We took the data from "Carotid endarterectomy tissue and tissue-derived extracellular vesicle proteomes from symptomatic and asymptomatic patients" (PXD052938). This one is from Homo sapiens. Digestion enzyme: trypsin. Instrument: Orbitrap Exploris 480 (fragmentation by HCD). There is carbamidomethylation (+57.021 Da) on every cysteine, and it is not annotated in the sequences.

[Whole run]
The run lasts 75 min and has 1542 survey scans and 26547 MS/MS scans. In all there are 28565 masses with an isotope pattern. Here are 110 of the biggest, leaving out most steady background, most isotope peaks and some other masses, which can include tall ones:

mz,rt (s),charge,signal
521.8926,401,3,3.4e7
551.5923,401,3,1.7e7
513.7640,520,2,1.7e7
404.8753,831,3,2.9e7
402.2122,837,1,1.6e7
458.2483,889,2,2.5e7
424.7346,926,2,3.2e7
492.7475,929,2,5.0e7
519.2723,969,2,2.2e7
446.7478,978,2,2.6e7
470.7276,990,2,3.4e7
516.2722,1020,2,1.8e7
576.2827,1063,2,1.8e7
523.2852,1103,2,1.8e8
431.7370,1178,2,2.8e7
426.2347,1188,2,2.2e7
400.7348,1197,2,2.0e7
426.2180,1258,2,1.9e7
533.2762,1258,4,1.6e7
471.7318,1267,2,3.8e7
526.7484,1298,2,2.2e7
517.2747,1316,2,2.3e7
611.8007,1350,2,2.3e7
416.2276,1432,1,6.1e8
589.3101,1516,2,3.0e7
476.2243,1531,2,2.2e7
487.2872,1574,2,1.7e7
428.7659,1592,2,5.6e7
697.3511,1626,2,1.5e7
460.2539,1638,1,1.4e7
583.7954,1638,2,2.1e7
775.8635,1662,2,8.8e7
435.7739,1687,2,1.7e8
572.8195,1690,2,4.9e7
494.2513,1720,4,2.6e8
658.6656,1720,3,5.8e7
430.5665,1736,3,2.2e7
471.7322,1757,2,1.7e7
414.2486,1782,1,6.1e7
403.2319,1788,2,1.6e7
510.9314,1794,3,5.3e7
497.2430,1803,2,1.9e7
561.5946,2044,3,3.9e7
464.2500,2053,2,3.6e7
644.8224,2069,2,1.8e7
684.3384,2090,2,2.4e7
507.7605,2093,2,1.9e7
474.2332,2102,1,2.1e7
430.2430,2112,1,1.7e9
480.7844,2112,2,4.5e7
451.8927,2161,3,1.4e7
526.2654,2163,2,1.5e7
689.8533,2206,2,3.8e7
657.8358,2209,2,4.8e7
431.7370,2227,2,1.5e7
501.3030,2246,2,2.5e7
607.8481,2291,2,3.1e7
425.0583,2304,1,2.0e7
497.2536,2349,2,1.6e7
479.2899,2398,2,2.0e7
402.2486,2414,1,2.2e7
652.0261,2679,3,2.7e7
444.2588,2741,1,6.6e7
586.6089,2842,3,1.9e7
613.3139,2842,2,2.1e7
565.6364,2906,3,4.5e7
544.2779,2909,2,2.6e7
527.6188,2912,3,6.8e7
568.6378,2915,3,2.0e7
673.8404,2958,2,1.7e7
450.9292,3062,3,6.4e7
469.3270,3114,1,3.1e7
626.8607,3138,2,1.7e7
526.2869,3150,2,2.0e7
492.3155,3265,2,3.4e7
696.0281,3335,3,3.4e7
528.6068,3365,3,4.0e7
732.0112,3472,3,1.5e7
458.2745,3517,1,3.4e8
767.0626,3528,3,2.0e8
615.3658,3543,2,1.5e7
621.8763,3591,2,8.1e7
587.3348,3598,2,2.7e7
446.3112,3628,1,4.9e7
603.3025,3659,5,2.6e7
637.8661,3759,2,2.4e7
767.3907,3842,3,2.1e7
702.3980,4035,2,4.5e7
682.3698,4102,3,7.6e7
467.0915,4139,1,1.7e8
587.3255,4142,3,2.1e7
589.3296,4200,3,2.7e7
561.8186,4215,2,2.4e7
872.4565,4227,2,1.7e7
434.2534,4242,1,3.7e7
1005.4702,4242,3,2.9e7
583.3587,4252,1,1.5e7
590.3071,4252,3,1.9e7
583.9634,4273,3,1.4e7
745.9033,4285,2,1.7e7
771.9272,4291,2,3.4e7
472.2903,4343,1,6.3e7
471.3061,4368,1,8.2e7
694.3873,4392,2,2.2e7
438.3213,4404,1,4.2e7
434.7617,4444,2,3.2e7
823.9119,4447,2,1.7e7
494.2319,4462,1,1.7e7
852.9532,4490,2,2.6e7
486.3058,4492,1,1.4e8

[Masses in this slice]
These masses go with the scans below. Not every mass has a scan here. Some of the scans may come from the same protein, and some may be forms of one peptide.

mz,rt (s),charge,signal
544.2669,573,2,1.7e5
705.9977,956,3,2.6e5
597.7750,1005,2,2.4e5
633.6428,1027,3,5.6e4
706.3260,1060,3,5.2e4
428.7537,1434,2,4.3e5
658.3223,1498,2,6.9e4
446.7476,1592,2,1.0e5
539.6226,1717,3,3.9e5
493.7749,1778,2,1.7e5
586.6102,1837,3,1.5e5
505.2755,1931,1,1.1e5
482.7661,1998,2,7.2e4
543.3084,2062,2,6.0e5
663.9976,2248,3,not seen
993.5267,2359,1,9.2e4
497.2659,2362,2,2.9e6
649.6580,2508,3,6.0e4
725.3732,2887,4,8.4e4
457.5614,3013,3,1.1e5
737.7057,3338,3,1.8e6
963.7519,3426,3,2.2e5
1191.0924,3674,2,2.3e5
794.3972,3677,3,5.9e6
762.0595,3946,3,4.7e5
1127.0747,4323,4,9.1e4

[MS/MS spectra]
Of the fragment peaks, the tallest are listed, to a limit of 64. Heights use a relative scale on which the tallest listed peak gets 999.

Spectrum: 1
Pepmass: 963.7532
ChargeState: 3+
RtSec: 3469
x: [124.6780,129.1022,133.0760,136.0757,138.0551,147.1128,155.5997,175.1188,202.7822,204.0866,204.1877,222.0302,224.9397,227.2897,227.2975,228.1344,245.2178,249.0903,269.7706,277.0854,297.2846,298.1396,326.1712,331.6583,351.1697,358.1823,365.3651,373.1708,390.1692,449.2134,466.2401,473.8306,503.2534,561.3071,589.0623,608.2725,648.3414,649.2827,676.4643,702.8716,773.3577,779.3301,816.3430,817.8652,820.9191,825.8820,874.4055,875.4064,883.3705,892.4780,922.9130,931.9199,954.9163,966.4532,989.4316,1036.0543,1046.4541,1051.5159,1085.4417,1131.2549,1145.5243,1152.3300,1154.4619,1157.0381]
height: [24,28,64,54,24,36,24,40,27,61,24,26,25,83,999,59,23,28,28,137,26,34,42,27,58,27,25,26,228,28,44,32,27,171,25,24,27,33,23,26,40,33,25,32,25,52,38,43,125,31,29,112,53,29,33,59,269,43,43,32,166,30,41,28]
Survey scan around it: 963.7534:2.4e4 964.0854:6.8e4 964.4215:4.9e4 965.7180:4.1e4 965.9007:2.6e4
Interpreted peaks: no ion series assigned
Proposed peptide: unknown

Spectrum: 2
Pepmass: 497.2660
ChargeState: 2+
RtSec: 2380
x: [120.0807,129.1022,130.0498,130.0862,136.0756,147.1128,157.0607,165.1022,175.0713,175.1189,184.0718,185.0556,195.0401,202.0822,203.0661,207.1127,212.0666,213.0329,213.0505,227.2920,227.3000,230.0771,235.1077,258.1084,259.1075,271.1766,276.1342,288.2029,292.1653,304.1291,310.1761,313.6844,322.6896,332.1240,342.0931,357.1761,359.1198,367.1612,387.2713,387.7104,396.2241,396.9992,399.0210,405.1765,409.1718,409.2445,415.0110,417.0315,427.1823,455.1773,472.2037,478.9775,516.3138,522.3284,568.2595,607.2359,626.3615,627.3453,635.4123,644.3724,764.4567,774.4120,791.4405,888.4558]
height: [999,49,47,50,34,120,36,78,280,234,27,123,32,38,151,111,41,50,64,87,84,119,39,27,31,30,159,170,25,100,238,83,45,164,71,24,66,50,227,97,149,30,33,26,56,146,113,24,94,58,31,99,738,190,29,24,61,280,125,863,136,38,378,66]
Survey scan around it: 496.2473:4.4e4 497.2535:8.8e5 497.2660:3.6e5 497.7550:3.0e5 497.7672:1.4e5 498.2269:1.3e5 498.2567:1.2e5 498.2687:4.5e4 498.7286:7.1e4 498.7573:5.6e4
Interpreted peaks: {"147.1128": "y1", "310.1761": "y2", "409.2445": "y3", "522.3284": "y4", "635.4123": "y5", "764.4567": "y6", "230.0771": "b2", "359.1198": "b3", "472.2037": "b4", "129.1022": "y1-H2O", "130.0862": "y1-NH3", "292.1653": "y2-H2O", "212.0666": "b2-H2O", "213.0505": "b2-NH3", "342.0931": "b3-NH3", "455.1773": "b4-NH3", "568.2595": "b5-NH3", "202.0822": "a2", "136.0756": "immonium Y"}
Proposed peptide: DNELLVYK
Estimated confidence: secure, 99%
From: Serum amyloid P-component (APCS, P02743)
Likely co-fragmented peptide: DSFQEVLR/2 at m/z 497.25, with y1 175.1189, b2 203.0661, y2 288.2029, y3 387.2713, y4 516.3138, b5 607.2359, y5 644.3724, y6 791.4405

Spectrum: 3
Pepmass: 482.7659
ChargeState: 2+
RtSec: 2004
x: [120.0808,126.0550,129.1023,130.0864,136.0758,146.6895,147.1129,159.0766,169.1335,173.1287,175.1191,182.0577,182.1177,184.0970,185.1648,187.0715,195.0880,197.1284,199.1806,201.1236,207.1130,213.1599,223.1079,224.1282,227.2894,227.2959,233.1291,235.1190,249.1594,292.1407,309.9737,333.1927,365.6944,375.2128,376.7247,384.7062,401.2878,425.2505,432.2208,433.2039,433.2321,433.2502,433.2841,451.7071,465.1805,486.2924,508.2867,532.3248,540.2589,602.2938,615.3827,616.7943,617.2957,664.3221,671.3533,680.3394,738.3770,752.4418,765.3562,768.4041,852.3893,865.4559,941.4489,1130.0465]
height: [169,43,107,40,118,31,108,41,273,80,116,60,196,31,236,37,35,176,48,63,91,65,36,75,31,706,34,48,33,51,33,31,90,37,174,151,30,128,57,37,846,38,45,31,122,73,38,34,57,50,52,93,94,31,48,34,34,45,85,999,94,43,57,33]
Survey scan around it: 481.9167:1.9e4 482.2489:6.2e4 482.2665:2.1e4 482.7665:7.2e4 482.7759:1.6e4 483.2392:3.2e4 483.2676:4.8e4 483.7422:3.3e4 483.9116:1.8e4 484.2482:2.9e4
Interpreted peaks: {"175.1191": "y1", "508.2867": "y4", "671.3533": "y5", "768.4041": "y6", "384.7062": "y6^2", "865.4559": "y7", "433.2321": "y7^2", "197.1284": "b2", "169.1335": "a2", "136.0758": "immonium Y"}
Proposed peptide: VPPYLGYR
Estimated confidence: secure, 99%
From: Frizzled-7 (FZD7, O75084)

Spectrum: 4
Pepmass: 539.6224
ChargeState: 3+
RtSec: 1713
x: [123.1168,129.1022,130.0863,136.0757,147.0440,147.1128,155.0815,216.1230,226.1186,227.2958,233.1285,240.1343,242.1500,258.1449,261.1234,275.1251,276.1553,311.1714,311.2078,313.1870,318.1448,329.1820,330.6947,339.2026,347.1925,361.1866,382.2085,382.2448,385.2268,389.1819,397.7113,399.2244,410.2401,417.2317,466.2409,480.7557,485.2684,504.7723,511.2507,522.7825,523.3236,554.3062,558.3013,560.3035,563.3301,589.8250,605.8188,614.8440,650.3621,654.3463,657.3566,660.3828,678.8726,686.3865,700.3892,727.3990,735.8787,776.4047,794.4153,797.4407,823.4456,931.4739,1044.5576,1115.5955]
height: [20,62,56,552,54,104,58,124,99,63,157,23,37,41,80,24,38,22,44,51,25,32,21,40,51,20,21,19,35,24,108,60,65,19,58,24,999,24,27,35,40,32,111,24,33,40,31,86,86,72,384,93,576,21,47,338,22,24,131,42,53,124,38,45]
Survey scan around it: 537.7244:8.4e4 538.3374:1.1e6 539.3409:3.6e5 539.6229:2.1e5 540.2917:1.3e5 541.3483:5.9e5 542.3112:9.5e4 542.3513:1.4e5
Interpreted peaks: {"147.1128": "y1", "276.1553": "y2", "347.1925": "y3", "560.3035": "y5", "657.3566": "y6", "329.1820": "y6^2", "794.4153": "y7", "397.7113": "y7^2", "931.4739": "y8", "466.2409": "y8^2", "1044.5576": "y9", "522.7825": "y9^2", "1115.5955": "y10", "558.3013": "y10^2", "614.8440": "y11^2", "650.3621": "y12^2", "678.8726": "y13^2", "727.3990": "y14^2", "485.2684": "y14^3", "261.1234": "b2", "318.1448": "b3", "389.1819": "b4", "686.3865": "b7", "823.4456": "b8", "480.7557": "b9^2", "735.8787": "b14^2", "129.1022": "y1-H2O", "130.0863": "y1-NH3", "258.1449": "y2-H2O", "776.4047": "y7-H2O", "233.1285": "a2", "361.1866": "a4", "155.0815": "internal-PG", "226.1186": "internal-PGA", "242.1500": "internal-GAI", "275.1251": "internal-HH", "311.1714": "internal-PNV", "313.1870": "internal-GAIA", "339.2026": "internal-PGAI", "382.2085": "internal-PNVA", "410.2401": "internal-PGAIA", "511.2507": "internal-PNVAE", "523.3236": "internal-PGAIAI", "136.0757": "immonium Y"}
Proposed peptide: YPGAIAIHHPNVAEK
Estimated confidence: secure, 99%
From: Protease 1 (P15636, Achromobacter lyticus), a common contaminant

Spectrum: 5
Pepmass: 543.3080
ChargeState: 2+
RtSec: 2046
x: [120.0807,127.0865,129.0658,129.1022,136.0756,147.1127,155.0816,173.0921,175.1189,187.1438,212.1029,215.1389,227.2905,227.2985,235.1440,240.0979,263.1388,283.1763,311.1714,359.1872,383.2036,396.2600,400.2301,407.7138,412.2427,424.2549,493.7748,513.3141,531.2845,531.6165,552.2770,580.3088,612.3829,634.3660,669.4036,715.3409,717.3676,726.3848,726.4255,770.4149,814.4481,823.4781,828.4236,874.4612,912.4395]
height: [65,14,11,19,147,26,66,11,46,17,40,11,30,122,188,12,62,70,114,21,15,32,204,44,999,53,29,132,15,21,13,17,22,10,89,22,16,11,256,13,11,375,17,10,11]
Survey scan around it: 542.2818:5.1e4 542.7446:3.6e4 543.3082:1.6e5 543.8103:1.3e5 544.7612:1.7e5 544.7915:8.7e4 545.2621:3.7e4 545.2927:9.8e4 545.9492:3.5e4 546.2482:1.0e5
Interpreted peaks: {"175.1189": "y1", "400.2301": "y4", "513.3141": "y5", "612.3829": "y6", "669.4036": "y7", "726.4255": "y8", "823.4781": "y9", "412.2427": "y9^2", "493.7748": "y10^2", "263.1388": "b2", "383.2036": "y4-NH3", "235.1440": "a2", "127.0865": "internal-PG-CO", "129.0658": "internal-GA", "155.0816": "internal-PG", "212.1029": "internal-PGG", "311.1714": "internal-PGGV", "424.2549": "internal-PGGVL", "136.0756": "immonium Y"}
Proposed peptide: VYPGGVLPGAR
Estimated confidence: secure, 99%
From: Elastin (ELN, P15502)

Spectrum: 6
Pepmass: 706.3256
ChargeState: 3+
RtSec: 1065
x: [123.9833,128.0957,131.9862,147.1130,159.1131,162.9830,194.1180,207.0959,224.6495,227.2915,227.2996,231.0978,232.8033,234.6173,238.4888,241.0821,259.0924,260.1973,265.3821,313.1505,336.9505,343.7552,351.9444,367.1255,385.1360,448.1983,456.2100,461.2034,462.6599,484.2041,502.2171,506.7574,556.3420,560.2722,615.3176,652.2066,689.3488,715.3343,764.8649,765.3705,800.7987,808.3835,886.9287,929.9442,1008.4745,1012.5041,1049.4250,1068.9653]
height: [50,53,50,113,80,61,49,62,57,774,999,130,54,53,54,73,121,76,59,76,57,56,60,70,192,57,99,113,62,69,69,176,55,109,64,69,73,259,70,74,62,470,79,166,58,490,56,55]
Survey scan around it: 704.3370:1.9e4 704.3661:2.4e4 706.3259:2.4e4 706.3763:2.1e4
Interpreted peaks: {"147.1130": "y1", "260.1973": "y2", "1012.5041": "y9", "506.7574": "y9^2", "715.3343": "y13^2", "764.8649": "y14^2", "808.3835": "y15^2", "929.9442": "y18^2", "259.0924": "b2", "502.2171": "b5", "241.0821": "b2-H2O", "385.1360": "b4-H2O", "484.2041": "b5-H2O", "231.0978": "a2", "313.1505": "internal-SQP", "765.3705": "y14^2 iso1"}
Proposed peptide: EESGVSVSN(+0.98)SQPTNESHSIK
Estimated confidence: uncertain, 60%
Next best: EESGVSVSNSQ(+0.98)PTNESHSIK - outside chance, 25%; none of these - outside chance, 15%
From: Equilibrative nucleoside transporter 1 (SLC29A1, Q99808)

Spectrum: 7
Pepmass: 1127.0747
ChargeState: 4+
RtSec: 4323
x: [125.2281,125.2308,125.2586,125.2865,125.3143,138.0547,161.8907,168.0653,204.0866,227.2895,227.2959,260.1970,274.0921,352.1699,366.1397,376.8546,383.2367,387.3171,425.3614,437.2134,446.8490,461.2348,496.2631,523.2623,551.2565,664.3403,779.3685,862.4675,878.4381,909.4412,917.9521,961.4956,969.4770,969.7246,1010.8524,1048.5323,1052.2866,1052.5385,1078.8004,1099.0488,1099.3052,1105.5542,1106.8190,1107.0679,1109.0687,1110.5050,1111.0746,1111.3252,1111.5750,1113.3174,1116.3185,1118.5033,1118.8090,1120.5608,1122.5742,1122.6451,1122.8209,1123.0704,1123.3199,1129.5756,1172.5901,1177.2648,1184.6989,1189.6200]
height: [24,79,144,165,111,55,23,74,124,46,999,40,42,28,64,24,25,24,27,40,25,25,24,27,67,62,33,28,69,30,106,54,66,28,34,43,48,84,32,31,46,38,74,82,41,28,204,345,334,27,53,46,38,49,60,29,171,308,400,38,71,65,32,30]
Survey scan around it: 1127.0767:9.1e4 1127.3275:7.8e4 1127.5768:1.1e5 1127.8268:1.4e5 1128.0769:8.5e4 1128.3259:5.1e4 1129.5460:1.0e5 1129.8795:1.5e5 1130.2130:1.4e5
Interpreted peaks: {"260.1970": "y2", "862.4675": "y7", "917.9521": "y16^2", "1052.2866": "y37^4", "437.2134": "b4", "551.2565": "b5", "664.3403": "b6", "779.3685": "b7", "878.4381": "b8", "496.2631": "b9^2", "1120.5608": "b10", "961.4956": "b26^3", "1048.5323": "b28^3", "1105.5542": "b30^3", "909.4412": "y16-NH3^2", "523.2623": "a5", "1111.0746": "parent-CH4SO^4", "1122.5742": "parent-H2O^4", "1122.8209": "parent-NH3^4", "1052.5385": "y37^4 iso1", "1111.3252": "parent-CH4SO^4 iso1", "1111.5750": "parent-CH4SO^4 iso2", "1123.0704": "parent-NH3^4 iso1", "1123.3199": "parent-NH3^4 iso2"}
Proposed peptide: LGEHNIDVLEGNE(+14.02)QFINAAKIITHPNFNGNTLDNDIM(+15.99)LIK
Estimated confidence: outside chance, 15%
Next best: LGEHNIDVLEGNEQFINAAK(+14.02)IITHPNFNGNTLDNDIM(+15.99)LIK - outside chance, 10%; none of these - favoured, 75%
From: Trypsin (P00761, Sus scrofa), a common contaminant, if the peptide is right

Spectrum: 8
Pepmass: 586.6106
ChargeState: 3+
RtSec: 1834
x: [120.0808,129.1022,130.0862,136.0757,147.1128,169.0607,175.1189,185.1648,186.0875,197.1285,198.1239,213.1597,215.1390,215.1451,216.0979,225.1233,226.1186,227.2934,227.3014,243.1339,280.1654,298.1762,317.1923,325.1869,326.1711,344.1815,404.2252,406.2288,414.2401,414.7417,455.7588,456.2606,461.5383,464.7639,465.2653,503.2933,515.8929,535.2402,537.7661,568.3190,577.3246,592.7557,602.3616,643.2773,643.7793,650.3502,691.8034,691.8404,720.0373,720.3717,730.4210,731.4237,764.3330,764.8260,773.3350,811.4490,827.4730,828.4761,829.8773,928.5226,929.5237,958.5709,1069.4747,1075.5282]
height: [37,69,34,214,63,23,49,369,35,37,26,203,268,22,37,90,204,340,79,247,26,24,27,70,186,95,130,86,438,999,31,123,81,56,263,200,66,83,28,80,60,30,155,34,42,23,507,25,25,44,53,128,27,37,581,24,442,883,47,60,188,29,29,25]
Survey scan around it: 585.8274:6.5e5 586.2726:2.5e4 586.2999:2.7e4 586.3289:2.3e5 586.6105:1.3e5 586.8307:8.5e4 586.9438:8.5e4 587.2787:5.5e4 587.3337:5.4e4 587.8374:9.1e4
Interpreted peaks: {"147.1128": "y1", "1069.4747": "y9", "535.2402": "y9^2", "592.7557": "y10^2", "643.2773": "y11^2", "691.8034": "y12^2", "461.5383": "y12^3", "773.3350": "y13^2", "515.8929": "y13^3", "829.8773": "y14^2", "213.1597": "b2", "129.1022": "y1-H2O", "130.0862": "y1-NH3", "764.3330": "y13-H2O^2", "764.8260": "y13-NH3^2", "185.1648": "a2", "120.0808": "immonium F", "136.0757": "immonium Y", "643.7793": "y11^2 iso1"}
Proposed peptide: VIYPTDSRGEFCGQ(+0.98)K
Estimated confidence: probable, 90%
From: Choline transporter-like protein 2 (SLC44A2, Q8IWA5)

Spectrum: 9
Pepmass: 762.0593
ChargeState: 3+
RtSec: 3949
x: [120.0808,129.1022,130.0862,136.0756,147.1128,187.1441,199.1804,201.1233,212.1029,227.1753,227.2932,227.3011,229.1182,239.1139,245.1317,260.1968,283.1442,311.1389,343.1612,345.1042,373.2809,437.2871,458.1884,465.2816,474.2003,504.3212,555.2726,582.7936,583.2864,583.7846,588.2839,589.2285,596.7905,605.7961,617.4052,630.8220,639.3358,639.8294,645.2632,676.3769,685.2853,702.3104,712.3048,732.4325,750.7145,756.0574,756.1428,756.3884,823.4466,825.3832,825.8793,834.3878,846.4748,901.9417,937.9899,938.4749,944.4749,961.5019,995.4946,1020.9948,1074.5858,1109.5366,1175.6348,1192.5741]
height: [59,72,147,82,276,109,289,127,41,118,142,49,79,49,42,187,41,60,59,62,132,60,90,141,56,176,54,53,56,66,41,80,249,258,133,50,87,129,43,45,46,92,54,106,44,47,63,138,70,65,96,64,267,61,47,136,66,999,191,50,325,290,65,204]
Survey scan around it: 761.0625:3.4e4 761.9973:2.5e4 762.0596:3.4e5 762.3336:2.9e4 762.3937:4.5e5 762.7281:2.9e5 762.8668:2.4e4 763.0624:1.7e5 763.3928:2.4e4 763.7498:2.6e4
Interpreted peaks: no ion series assigned
Proposed peptide: no reliable match

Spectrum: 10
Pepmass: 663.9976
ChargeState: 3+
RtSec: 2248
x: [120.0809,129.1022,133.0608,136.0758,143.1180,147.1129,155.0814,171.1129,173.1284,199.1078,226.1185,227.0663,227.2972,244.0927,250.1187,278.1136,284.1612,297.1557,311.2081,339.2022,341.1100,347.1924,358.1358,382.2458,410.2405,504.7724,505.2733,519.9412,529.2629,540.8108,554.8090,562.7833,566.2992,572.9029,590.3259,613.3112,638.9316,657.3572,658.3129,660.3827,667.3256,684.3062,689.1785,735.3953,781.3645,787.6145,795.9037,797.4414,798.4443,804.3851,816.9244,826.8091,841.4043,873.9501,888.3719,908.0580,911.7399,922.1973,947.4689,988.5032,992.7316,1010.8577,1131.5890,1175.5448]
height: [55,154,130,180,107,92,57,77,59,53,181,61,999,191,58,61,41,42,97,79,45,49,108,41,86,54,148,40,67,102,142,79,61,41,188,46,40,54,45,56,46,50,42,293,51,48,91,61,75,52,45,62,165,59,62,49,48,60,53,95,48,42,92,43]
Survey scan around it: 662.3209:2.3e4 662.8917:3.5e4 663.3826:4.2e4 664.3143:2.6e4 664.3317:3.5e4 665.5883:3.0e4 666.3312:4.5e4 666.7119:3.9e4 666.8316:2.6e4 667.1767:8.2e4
Interpreted peaks: {"147.1129": "y1", "347.1924": "y3", "657.3572": "y6", "947.4689": "y8", "1131.5890": "y10", "566.2992": "y10^2", "735.3953": "y14^2", "816.9244": "y15^2", "873.9501": "y16^2", "244.0927": "b2", "358.1358": "b3", "129.1022": "y1-H2O", "227.0663": "b2-NH3", "341.1100": "b3-NH3", "226.1185": "internal-PGA", "339.2022": "internal-PGAI", "410.2405": "internal-PGAIA", "136.0758": "immonium Y"}
Proposed peptide: DQNYPGAIAIH(+15.99)HPNVAEK
Estimated confidence: outside chance, 20%
Next best: DQNYPGAIAIHH(+15.99)PNVAEK - outside chance, 20%; none of these - uncertain, 60%
From: Protease 1 (P15636, Achromobacter lyticus), a common contaminant, if the peptide is right

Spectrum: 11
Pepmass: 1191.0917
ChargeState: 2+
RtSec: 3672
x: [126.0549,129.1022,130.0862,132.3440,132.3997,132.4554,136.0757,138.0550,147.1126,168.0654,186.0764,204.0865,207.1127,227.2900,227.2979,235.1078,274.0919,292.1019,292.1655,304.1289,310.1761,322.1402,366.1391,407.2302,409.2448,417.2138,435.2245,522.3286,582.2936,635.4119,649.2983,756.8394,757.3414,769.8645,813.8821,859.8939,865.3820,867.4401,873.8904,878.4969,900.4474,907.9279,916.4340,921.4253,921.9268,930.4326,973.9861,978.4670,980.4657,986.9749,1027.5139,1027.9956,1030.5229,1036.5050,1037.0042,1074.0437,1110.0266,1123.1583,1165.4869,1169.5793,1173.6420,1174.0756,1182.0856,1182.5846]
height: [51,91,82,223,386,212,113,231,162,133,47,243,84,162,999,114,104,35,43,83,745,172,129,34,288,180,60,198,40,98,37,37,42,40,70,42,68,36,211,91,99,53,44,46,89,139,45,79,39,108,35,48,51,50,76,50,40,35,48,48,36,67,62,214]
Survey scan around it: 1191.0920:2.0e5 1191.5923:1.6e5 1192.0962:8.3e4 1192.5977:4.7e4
Compared with scan 2, the neutral mass is about 1387.65 Da heavier. Recurring here: that scan's y1, y2, y3, y4 and y5.
Interpreted peaks: {"147.1126": "y1", "310.1761": "y2", "409.2448": "y3", "522.3286": "y4", "635.4119": "y5", "878.4969": "y7", "900.4474": "y15^2", "973.9861": "y16^2", "1030.5229": "y17^2", "1074.0437": "y18^2", "235.1078": "b2", "322.1402": "b3", "435.2245": "b4", "582.2936": "b5", "873.8904": "b15^2", "930.4326": "b16^2", "986.9749": "b17^2", "1036.5050": "b18^2", "129.1022": "y1-H2O", "130.0862": "y1-NH3", "292.1655": "y2-H2O", "304.1289": "b3-H2O", "417.2138": "b4-H2O", "865.3820": "b15-NH3^2", "921.4253": "b16-H2O^2", "921.9268": "b16-NH3^2", "978.4670": "b17-NH3^2", "1027.9956": "b18-NH3^2", "207.1127": "a2", "407.2302": "a4", "1182.0856": "parent-H2O^2", "1182.5846": "parent-NH3^2", "136.0757": "immonium Y", "1037.0042": "b18^2 iso1"}
Proposed peptide: AYSLFSYNTQGRDNELLVYK
Estimated confidence: secure, 99%
From: Serum amyloid P-component (APCS, P02743)

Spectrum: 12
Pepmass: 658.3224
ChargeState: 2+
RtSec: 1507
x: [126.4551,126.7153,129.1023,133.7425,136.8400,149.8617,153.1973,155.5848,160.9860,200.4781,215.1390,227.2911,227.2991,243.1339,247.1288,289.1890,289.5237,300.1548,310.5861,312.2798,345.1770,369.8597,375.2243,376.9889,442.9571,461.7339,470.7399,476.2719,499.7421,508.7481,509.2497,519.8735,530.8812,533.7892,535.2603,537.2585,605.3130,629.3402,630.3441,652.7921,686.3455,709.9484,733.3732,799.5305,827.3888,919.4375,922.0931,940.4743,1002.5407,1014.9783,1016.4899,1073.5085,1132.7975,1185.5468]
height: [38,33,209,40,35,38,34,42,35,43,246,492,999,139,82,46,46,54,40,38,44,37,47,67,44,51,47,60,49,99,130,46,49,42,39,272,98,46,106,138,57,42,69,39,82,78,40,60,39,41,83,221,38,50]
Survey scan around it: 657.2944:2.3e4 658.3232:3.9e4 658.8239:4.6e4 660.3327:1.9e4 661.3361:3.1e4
Interpreted peaks: {"247.1288": "y2", "375.2243": "y3", "476.2719": "y4", "605.3130": "y5", "733.3732": "y6", "919.4375": "y8", "1016.4899": "y9", "508.7481": "y9^2", "1073.5085": "y10", "537.2585": "y10^2", "243.1339": "b2", "300.1548": "b3", "535.2603": "b10^2", "499.7421": "y9-H2O^2", "215.1390": "a2"}
Proposed peptide: LEGPGEQETKLD
Estimated confidence: secure, 99%
From: Equilibrative nucleoside transporter 1 (SLC29A1, Q99808)

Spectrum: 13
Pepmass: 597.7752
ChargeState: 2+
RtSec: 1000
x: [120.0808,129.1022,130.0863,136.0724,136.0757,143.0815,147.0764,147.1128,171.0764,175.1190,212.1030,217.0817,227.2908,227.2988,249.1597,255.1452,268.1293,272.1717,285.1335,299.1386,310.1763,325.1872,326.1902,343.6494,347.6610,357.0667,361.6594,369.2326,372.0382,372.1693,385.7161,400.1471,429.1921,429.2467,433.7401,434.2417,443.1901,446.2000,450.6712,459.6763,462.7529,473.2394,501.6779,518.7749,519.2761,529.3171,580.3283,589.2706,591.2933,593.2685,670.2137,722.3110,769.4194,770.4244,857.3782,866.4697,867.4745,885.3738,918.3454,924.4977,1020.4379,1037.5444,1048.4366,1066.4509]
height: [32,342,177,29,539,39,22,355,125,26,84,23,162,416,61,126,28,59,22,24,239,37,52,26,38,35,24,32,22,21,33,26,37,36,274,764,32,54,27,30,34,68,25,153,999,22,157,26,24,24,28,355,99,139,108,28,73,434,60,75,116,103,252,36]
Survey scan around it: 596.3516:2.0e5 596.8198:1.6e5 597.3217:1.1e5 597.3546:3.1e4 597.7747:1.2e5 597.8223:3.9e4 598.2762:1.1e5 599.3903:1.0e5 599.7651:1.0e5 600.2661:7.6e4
Interpreted peaks: {"147.1128": "y1", "310.1763": "y2", "473.2394": "y3", "446.2000": "b4", "593.2685": "b5", "722.3110": "b6", "361.6594": "b6^2", "885.3738": "b7", "443.1901": "b7^2", "1048.4366": "b8", "129.1022": "y1-H2O", "130.0863": "y1-NH3", "147.0764": "a2", "857.3782": "a7", "1020.4379": "a8", "120.0808": "immonium F", "136.0757": "immonium Y"}
Proposed peptide: SSRDFEYYK
Estimated confidence: secure, 99%
From: Choline transporter-like protein 2 (SLC44A2, Q8IWA5)

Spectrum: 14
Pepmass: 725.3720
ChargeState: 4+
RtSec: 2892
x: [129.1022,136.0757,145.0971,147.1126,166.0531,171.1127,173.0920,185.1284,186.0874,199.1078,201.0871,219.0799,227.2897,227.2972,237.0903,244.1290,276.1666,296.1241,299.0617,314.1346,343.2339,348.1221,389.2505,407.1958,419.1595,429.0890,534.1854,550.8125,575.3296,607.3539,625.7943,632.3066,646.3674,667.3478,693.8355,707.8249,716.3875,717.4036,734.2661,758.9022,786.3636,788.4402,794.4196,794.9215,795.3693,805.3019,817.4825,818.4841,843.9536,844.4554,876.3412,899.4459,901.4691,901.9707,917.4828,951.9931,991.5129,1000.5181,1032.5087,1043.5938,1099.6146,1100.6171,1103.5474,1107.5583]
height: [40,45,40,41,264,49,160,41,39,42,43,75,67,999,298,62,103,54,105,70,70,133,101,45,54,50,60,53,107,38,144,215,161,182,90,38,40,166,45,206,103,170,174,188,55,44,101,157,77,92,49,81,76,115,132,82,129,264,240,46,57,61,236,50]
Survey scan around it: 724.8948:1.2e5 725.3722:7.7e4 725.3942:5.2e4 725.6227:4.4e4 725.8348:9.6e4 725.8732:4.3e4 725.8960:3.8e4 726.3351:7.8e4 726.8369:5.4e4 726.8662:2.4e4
Interpreted peaks: {"147.1126": "y1", "758.9022": "y13^2", "794.4196": "y14^2", "843.9536": "y15^2", "901.4691": "y16^2", "951.9931": "y17^2", "1000.5181": "y18^2", "667.3478": "y18^3", "173.0920": "b2", "244.1290": "b3", "786.3636": "b8", "899.4459": "b9", "129.1022": "y1-H2O", "991.5129": "y18-H2O^2", "145.0971": "a2", "186.0874": "internal-AGG", "296.1241": "internal-PTD-H2O", "314.1346": "internal-PTD", "794.9215": "y14^2 iso1", "844.4554": "y15^2 iso1", "901.9707": "y16^2 iso1"}
Proposed peptide: TAAINADELPTDVAGGEVLLDRHQQHK
Estimated confidence: probable, 90%
From: Spectrin alpha chain, erythrocytic 1 (SPTA1, P02549)

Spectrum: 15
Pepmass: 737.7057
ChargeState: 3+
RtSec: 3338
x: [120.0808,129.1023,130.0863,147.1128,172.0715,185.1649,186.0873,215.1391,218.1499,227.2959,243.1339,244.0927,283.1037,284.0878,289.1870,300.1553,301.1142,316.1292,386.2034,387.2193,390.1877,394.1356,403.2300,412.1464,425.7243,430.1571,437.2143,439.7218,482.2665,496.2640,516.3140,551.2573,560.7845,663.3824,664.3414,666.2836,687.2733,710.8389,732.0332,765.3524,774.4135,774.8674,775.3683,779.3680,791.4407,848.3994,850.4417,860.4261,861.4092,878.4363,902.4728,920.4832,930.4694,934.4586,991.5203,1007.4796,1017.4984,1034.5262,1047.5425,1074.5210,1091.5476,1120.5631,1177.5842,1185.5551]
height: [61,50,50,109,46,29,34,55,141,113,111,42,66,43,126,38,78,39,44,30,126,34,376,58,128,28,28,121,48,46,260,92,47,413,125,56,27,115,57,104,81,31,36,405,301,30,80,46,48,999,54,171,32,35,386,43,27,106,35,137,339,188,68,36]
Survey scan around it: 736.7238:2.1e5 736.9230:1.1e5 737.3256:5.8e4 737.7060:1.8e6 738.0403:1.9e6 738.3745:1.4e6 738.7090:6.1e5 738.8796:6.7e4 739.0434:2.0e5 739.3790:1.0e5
Interpreted peaks: {"147.1128": "y1", "218.1499": "y2", "289.1870": "y3", "403.2300": "y4", "516.3140": "y5", "663.3824": "y6", "791.4407": "y7", "920.4832": "y8", "1034.5262": "y9", "1091.5476": "y10", "300.1553": "b3", "437.2143": "b4", "551.2573": "b5", "664.3414": "b6", "779.3680": "b7", "390.1877": "b7^2", "878.4363": "b8", "439.7218": "b8^2", "991.5203": "b9", "496.2640": "b9^2", "1120.5631": "b10", "560.7845": "b10^2", "1177.5842": "b11", "710.8389": "b13^2", "774.8674": "b14^2", "848.3994": "b15^2", "129.1023": "y1-H2O", "130.0863": "y1-NH3", "386.2034": "y4-NH3", "774.4135": "y7-NH3", "902.4728": "y8-H2O", "1017.4984": "y9-NH3", "1074.5210": "y10-NH3", "860.4261": "b8-H2O", "861.4092": "b8-NH3", "850.4417": "a8", "732.0332": "parent-NH3^3", "172.0715": "internal-GN", "186.0873": "internal-NA", "215.1391": "internal-LE-CO", "243.1339": "internal-LE", "244.0927": "internal-NE", "283.1037": "internal-EGN-H2O", "301.1142": "internal-EGN", "430.1571": "internal-EGNE", "120.0808": "immonium F", "775.3683": "b14^2 iso1"}
Proposed peptide: LGEHNIDVLEGNEQFINAAK
Estimated confidence: secure, 99%
From: Trypsin (P00761, Sus scrofa), a common contaminant

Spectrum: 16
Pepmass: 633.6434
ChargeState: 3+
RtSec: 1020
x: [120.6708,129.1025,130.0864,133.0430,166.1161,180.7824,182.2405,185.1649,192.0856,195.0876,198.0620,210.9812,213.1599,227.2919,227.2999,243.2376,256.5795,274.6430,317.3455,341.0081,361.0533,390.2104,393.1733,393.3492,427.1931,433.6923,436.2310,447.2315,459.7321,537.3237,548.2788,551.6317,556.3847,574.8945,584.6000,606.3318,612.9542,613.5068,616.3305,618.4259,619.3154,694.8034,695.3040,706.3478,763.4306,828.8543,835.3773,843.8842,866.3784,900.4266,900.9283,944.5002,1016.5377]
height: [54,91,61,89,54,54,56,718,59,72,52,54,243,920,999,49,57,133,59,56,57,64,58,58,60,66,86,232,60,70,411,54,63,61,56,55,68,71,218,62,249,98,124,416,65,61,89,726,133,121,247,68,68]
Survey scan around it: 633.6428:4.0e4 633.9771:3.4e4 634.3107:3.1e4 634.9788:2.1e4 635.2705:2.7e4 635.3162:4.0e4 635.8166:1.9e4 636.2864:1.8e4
Interpreted peaks: {"390.2104": "y3", "447.2315": "y4", "548.2788": "y5", "274.6430": "y5^2", "619.3154": "y6", "706.3478": "y7", "866.3784": "y8", "433.6923": "y8^2", "694.8034": "y14^2", "843.8842": "y17^2", "900.4266": "y18^2", "213.1599": "b2", "835.3773": "y17-NH3^2", "185.1649": "a2", "195.0876": "internal-HG", "436.2310": "internal-GQLH", "133.0430": "immonium C(cam)", "695.3040": "y14^2 iso1", "900.9283": "y18^2 iso1"}
Proposed peptide: VLGQLHGGPSSCSATGTNR
Estimated confidence: secure, 99%
From: Protease 1 (P15636, Achromobacter lyticus), a common contaminant

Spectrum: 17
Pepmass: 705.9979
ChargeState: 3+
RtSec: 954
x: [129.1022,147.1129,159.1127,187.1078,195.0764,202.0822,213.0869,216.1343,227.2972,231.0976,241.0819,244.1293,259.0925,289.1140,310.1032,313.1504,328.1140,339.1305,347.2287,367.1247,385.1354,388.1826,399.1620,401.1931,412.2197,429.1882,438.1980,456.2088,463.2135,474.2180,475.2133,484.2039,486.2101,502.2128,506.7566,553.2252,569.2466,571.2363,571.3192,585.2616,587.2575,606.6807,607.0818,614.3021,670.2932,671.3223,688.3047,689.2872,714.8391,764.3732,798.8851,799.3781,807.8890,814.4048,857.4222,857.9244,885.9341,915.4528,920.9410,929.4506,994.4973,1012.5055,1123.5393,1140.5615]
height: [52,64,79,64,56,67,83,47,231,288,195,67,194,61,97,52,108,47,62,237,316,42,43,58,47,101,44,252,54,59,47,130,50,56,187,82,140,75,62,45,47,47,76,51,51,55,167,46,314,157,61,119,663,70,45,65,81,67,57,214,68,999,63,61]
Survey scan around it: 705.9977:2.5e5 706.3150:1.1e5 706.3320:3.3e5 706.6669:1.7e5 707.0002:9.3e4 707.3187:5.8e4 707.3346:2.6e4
Interpreted peaks: {"147.1129": "y1", "347.2287": "y3", "571.3192": "y5", "814.4048": "y7", "915.4528": "y8", "1012.5055": "y9", "506.7566": "y9^2", "1140.5615": "y10", "614.3021": "y11^2", "671.3223": "y12^2", "714.8391": "y13^2", "764.3732": "y14^2", "807.8890": "y15^2", "857.4222": "y16^2", "885.9341": "y17^2", "929.4506": "y18^2", "259.0925": "b2", "502.2128": "b5", "129.1022": "y1-H2O", "994.4973": "y9-H2O", "1123.5393": "y10-NH3", "798.8851": "y15-H2O^2", "799.3781": "y15-NH3^2", "920.9410": "y18-NH3^2", "241.0819": "b2-H2O", "328.1140": "b3-H2O", "385.1354": "b4-H2O", "484.2039": "b5-H2O", "571.2363": "b6-H2O", "231.0976": "a2", "474.2180": "a5", "159.1127": "internal-VS-CO", "187.1078": "internal-VS", "202.0822": "internal-SN", "244.1293": "internal-SGV", "289.1140": "internal-SNS", "313.1504": "internal-SQP", "388.1826": "internal-SVSN", "857.9244": "y16^2 iso1"}
Proposed peptide: EESGVSVSNSQPTNESHSIK
Estimated confidence: secure, 99%
From: Equilibrative nucleoside transporter 1 (SLC29A1, Q99808)

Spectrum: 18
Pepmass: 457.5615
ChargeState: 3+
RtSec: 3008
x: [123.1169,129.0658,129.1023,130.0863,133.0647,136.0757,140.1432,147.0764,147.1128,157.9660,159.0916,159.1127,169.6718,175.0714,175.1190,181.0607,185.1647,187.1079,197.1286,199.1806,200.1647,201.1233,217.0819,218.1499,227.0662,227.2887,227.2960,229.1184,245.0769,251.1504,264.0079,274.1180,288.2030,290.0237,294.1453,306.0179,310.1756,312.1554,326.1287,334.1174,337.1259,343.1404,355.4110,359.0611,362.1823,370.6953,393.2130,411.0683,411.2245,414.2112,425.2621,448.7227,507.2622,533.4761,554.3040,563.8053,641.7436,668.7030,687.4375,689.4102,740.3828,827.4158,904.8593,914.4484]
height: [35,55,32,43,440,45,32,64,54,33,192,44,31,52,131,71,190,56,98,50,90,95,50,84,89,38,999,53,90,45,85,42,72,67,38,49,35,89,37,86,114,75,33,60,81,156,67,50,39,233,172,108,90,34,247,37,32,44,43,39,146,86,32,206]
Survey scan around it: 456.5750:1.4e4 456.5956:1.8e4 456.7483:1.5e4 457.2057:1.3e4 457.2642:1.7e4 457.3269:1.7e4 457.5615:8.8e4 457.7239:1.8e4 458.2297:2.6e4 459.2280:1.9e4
Interpreted peaks: {"175.1190": "y1", "288.2030": "y2", "425.2621": "y3", "554.3040": "y4", "740.3828": "y5", "370.6953": "y5^2", "827.4158": "y6", "414.2112": "y6^2", "914.4484": "y7", "507.2622": "y8^2", "563.8053": "y9^2", "245.0769": "b2", "362.1823": "y5-NH3^2", "448.7227": "y7-H2O^2", "227.0662": "b2-H2O", "217.0819": "a2", "159.0916": "immonium W"}
Proposed peptide: EDLVSSWEHIR
Estimated confidence: secure, 99%
From: Spectrin alpha chain, erythrocytic 1 (SPTA1, P02549)

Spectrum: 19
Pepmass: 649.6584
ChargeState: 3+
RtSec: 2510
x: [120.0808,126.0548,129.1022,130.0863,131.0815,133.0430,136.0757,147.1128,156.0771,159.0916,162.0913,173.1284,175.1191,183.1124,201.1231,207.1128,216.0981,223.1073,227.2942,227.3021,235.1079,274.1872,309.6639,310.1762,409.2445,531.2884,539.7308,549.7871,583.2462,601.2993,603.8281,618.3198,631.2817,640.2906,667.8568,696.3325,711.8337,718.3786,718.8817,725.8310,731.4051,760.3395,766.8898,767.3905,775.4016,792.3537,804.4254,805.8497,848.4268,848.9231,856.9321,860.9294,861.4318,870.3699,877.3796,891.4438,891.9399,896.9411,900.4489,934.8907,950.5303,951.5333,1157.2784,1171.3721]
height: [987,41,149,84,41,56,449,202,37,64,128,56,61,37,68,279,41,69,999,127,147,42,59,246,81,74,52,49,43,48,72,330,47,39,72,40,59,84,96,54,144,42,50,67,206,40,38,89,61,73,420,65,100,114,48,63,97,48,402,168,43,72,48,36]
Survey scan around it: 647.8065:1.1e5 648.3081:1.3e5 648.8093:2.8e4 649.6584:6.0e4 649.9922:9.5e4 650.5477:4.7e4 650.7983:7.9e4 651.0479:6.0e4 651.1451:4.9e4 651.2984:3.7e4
Against scan 11, this peptide measures about 434.22 Da lighter. Shared peaks include that scan's y1, y2, y3 and y15^2. Moved by the same mass, divided by the ion's charge: that scan's y18^2 to 856.9321 (y14^2 here).
Interpreted peaks: {"147.1128": "y1", "310.1762": "y2", "409.2445": "y3", "603.8281": "y10^2", "667.8568": "y11^2", "718.3786": "y12^2", "775.4016": "y13^2", "856.9321": "y14^2", "900.4489": "y15^2", "235.1079": "b2", "129.1022": "y1-H2O", "130.0863": "y1-NH3", "766.8898": "y13-NH3^2", "848.4268": "y14-NH3^2", "891.4438": "y15-H2O^2", "207.1128": "a2", "216.0981": "internal-NT", "120.0808": "immonium F", "136.0757": "immonium Y", "718.8817": "y12^2 iso1", "767.3905": "y13-NH3^2 iso1", "848.9231": "y14-NH3^2 iso1", "891.9399": "y15-H2O^2 iso1"}
Proposed peptide: FSYNTQGRDNELLVYK
Estimated confidence: secure, 99%
From: Serum amyloid P-component (APCS, P02743)

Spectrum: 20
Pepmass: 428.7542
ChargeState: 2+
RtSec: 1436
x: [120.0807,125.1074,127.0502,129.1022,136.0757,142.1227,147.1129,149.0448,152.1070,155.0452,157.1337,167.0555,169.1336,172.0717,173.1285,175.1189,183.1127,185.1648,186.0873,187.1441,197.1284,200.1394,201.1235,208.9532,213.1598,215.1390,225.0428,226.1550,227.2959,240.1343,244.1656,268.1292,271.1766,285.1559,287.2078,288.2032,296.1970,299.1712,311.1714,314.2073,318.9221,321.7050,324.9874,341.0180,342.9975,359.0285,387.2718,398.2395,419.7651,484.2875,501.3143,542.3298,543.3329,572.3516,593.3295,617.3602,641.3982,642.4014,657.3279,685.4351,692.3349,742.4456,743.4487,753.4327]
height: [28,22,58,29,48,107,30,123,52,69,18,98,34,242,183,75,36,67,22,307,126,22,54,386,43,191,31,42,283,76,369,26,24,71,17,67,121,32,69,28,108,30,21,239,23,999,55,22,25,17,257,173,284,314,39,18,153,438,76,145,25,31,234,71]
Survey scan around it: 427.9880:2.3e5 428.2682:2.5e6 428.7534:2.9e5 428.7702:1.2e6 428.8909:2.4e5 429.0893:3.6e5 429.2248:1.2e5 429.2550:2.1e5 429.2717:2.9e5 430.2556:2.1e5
Interpreted peaks: {"175.1189": "y1", "288.2032": "y2", "387.2718": "y3", "501.3143": "y4", "572.3516": "y5", "685.4351": "y6", "172.0717": "b2", "285.1559": "b3", "271.1766": "y2-NH3", "484.2875": "y4-NH3", "155.0452": "b2-NH3", "268.1292": "b3-NH3"}
Proposed peptide: GNLANVIR
Estimated confidence: secure, 99%
From: ADP/ATP translocase 1 (SLC25A4, P12235) (or a close relative)

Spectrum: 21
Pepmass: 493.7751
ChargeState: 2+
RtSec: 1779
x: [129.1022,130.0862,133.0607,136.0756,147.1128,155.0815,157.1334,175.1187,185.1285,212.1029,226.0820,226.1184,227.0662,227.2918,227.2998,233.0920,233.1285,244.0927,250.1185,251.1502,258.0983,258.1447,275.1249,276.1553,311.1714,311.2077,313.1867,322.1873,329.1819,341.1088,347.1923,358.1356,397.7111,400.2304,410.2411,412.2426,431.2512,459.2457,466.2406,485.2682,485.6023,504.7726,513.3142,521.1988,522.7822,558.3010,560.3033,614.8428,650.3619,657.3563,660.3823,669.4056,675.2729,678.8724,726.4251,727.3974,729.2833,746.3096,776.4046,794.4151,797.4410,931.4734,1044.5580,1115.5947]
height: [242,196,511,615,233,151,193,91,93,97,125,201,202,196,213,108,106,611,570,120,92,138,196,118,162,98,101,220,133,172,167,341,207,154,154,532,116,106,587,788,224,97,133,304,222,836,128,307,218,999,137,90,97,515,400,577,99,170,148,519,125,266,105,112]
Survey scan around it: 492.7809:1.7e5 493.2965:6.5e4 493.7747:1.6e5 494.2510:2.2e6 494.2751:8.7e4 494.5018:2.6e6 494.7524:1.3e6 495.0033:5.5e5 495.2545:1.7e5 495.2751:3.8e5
Against scan 5, the neutral mass is about 99.07 Da lighter. The peaks in common include scan 5's y1, y4, y5, y7, y8 and y9^2.
Interpreted peaks: {"175.1187": "y1", "400.2304": "y4", "513.3142": "y5", "669.4056": "y7", "726.4251": "y8", "412.2426": "y9^2", "794.4151": "b9-H2O", "233.1285": "a2", "212.1029": "internal-PGG", "226.1184": "internal-PGA", "311.1714": "internal-PGGV", "136.0756": "immonium Y"}
Proposed peptide: YPGGVLPGAR
Estimated confidence: probable, 90%
From: Elastin (ELN, P15502)

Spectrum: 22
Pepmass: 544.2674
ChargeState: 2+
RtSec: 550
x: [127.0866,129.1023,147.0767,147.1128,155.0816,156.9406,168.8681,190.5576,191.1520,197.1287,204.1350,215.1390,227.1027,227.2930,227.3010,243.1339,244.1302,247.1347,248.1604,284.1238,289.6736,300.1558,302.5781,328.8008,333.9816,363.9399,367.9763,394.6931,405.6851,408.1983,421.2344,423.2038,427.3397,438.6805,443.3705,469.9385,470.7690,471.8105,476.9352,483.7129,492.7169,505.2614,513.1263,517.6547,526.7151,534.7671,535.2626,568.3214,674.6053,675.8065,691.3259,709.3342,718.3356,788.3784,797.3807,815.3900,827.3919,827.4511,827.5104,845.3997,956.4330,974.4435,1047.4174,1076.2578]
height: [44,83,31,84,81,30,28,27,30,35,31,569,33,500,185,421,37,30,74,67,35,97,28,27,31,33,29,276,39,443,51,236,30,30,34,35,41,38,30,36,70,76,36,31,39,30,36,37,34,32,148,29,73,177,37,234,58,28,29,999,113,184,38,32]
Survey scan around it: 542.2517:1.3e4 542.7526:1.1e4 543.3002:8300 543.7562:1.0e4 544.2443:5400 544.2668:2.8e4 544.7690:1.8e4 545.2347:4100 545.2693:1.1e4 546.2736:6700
Against scan 12, the neutral mass is about 228.11 Da lighter. The peaks in common include that scan's b2 and b3. Shifted by that mass: that scan's y3 to 147.1128 (y1 here), y4 to 248.1604 (y2 here), y6 to 505.2614 (y4 here), y8 to 691.3259 (y6 here), y9 to 788.3784 (y7 here).
Interpreted peaks: {"147.1128": "y1", "248.1604": "y2", "505.2614": "y4", "691.3259": "y6", "788.3784": "y7", "394.6931": "y7^2", "845.3997": "y8", "423.2038": "y8^2", "974.4435": "y9", "243.1339": "b2", "300.1558": "b3", "129.1023": "y1-H2O", "827.3919": "y8-H2O", "956.4330": "y9-H2O", "215.1390": "a2", "535.2626": "parent-H2O^2", "127.0866": "internal-GP-CO", "155.0816": "internal-GP", "284.1238": "internal-EGP"}
Proposed peptide: LEGPGEQETK
Estimated confidence: secure, 99%
From: Equilibrative nucleoside transporter 1 (SLC29A1, Q99808)

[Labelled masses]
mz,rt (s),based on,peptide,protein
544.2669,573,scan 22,LEGPGEQETK,SLC29A1
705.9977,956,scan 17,EESGVSVSNSQPTNESHSIK,SLC29A1
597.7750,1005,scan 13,SSRDFEYYK,SLC44A2
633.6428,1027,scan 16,VLGQLHGGPSSCSATGTNR,"Protease 1 (P15636) of Achromobacter lyticus, a contaminant"
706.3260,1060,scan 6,EESGVSVSN(+0.98)SQPTNESHSIK (site uncertain),SLC29A1
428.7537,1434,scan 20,GNLANVIR,SLC25A4 (or a close relative)
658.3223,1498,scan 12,LEGPGEQETKLD,SLC29A1
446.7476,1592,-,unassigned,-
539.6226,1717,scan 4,YPGAIAIHHPNVAEK,"Protease 1 (P15636) of Achromobacter lyticus, a contaminant"
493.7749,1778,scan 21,YPGGVLPGAR,ELN
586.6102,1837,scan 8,VIYPTDSRGEFCGQ(+0.98)K,SLC44A2
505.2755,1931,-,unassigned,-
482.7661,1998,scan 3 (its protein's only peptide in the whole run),VPPYLGYR,FZD7 (rests on one peptide)
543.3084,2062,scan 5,VYPGGVLPGAR,ELN
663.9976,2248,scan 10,DQNYPGAIAIH(+15.99)HPNVAEK (only a guess),"Protease 1 (P15636) of Achromobacter lyticus, a contaminant, if the peptide is right"
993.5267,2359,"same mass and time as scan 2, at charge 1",DNELLVYK,APCS
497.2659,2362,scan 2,DNELLVYK,APCS
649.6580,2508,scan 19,FSYNTQGRDNELLVYK,APCS
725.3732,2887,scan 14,TAAINADELPTDVAGGEVLLDRHQQHK,SPTA1
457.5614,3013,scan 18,EDLVSSWEHIR,SPTA1
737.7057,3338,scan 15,LGEHNIDVLEGNEQFINAAK,"Trypsin (P00761) of Sus scrofa, a contaminant"
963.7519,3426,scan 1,unassigned,-
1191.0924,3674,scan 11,AYSLFSYNTQGRDNELLVYK,APCS
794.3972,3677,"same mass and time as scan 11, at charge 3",AYSLFSYNTQGRDNELLVYK,APCS
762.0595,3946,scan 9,unassigned,-
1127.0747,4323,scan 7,LGEHNIDVLEGNE(+14.02)QFINAAKIITHPNFNGNTLDNDIM(+15.99)LIK (only a guess),"Trypsin (P00761) of Sus scrofa, a contaminant, if the peptide is right"

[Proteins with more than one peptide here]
- Scans 2, 11 and 19: 3 peptides of Serum amyloid P-component (APCS, P02743). These scans cover residues 65-84 of its 223 residues.
- Scans 4 and 16: 2 peptides of Protease 1 (P15636, Achromobacter lyticus), a common contaminant. These scans cover residues 346-360 and 410-428 of its 653 residues. Scan 10 may belong here too.
- Scans 5 and 21: 2 peptides of Elastin (ELN, P15502). These scans cover residues 149-159 of its 786 residues.
- Scans 6, 12, 17 and 22: 3 peptides of Equilibrative nucleoside transporter 1 (SLC29A1, Q99808). These scans cover residues 240-251 and 264-283 of its 456 residues.
- Scans 8 and 13: 2 peptides of Choline transporter-like protein 2 (SLC44A2, Q8IWA5). These scans cover residues 63-77 and 128-136 of its 706 residues.
- Scans 14 and 18: 2 peptides of Spectrin alpha chain, erythrocytic 1 (SPTA1, P02549). These scans cover residues 346-356 and 390-416 of its 2419 residues.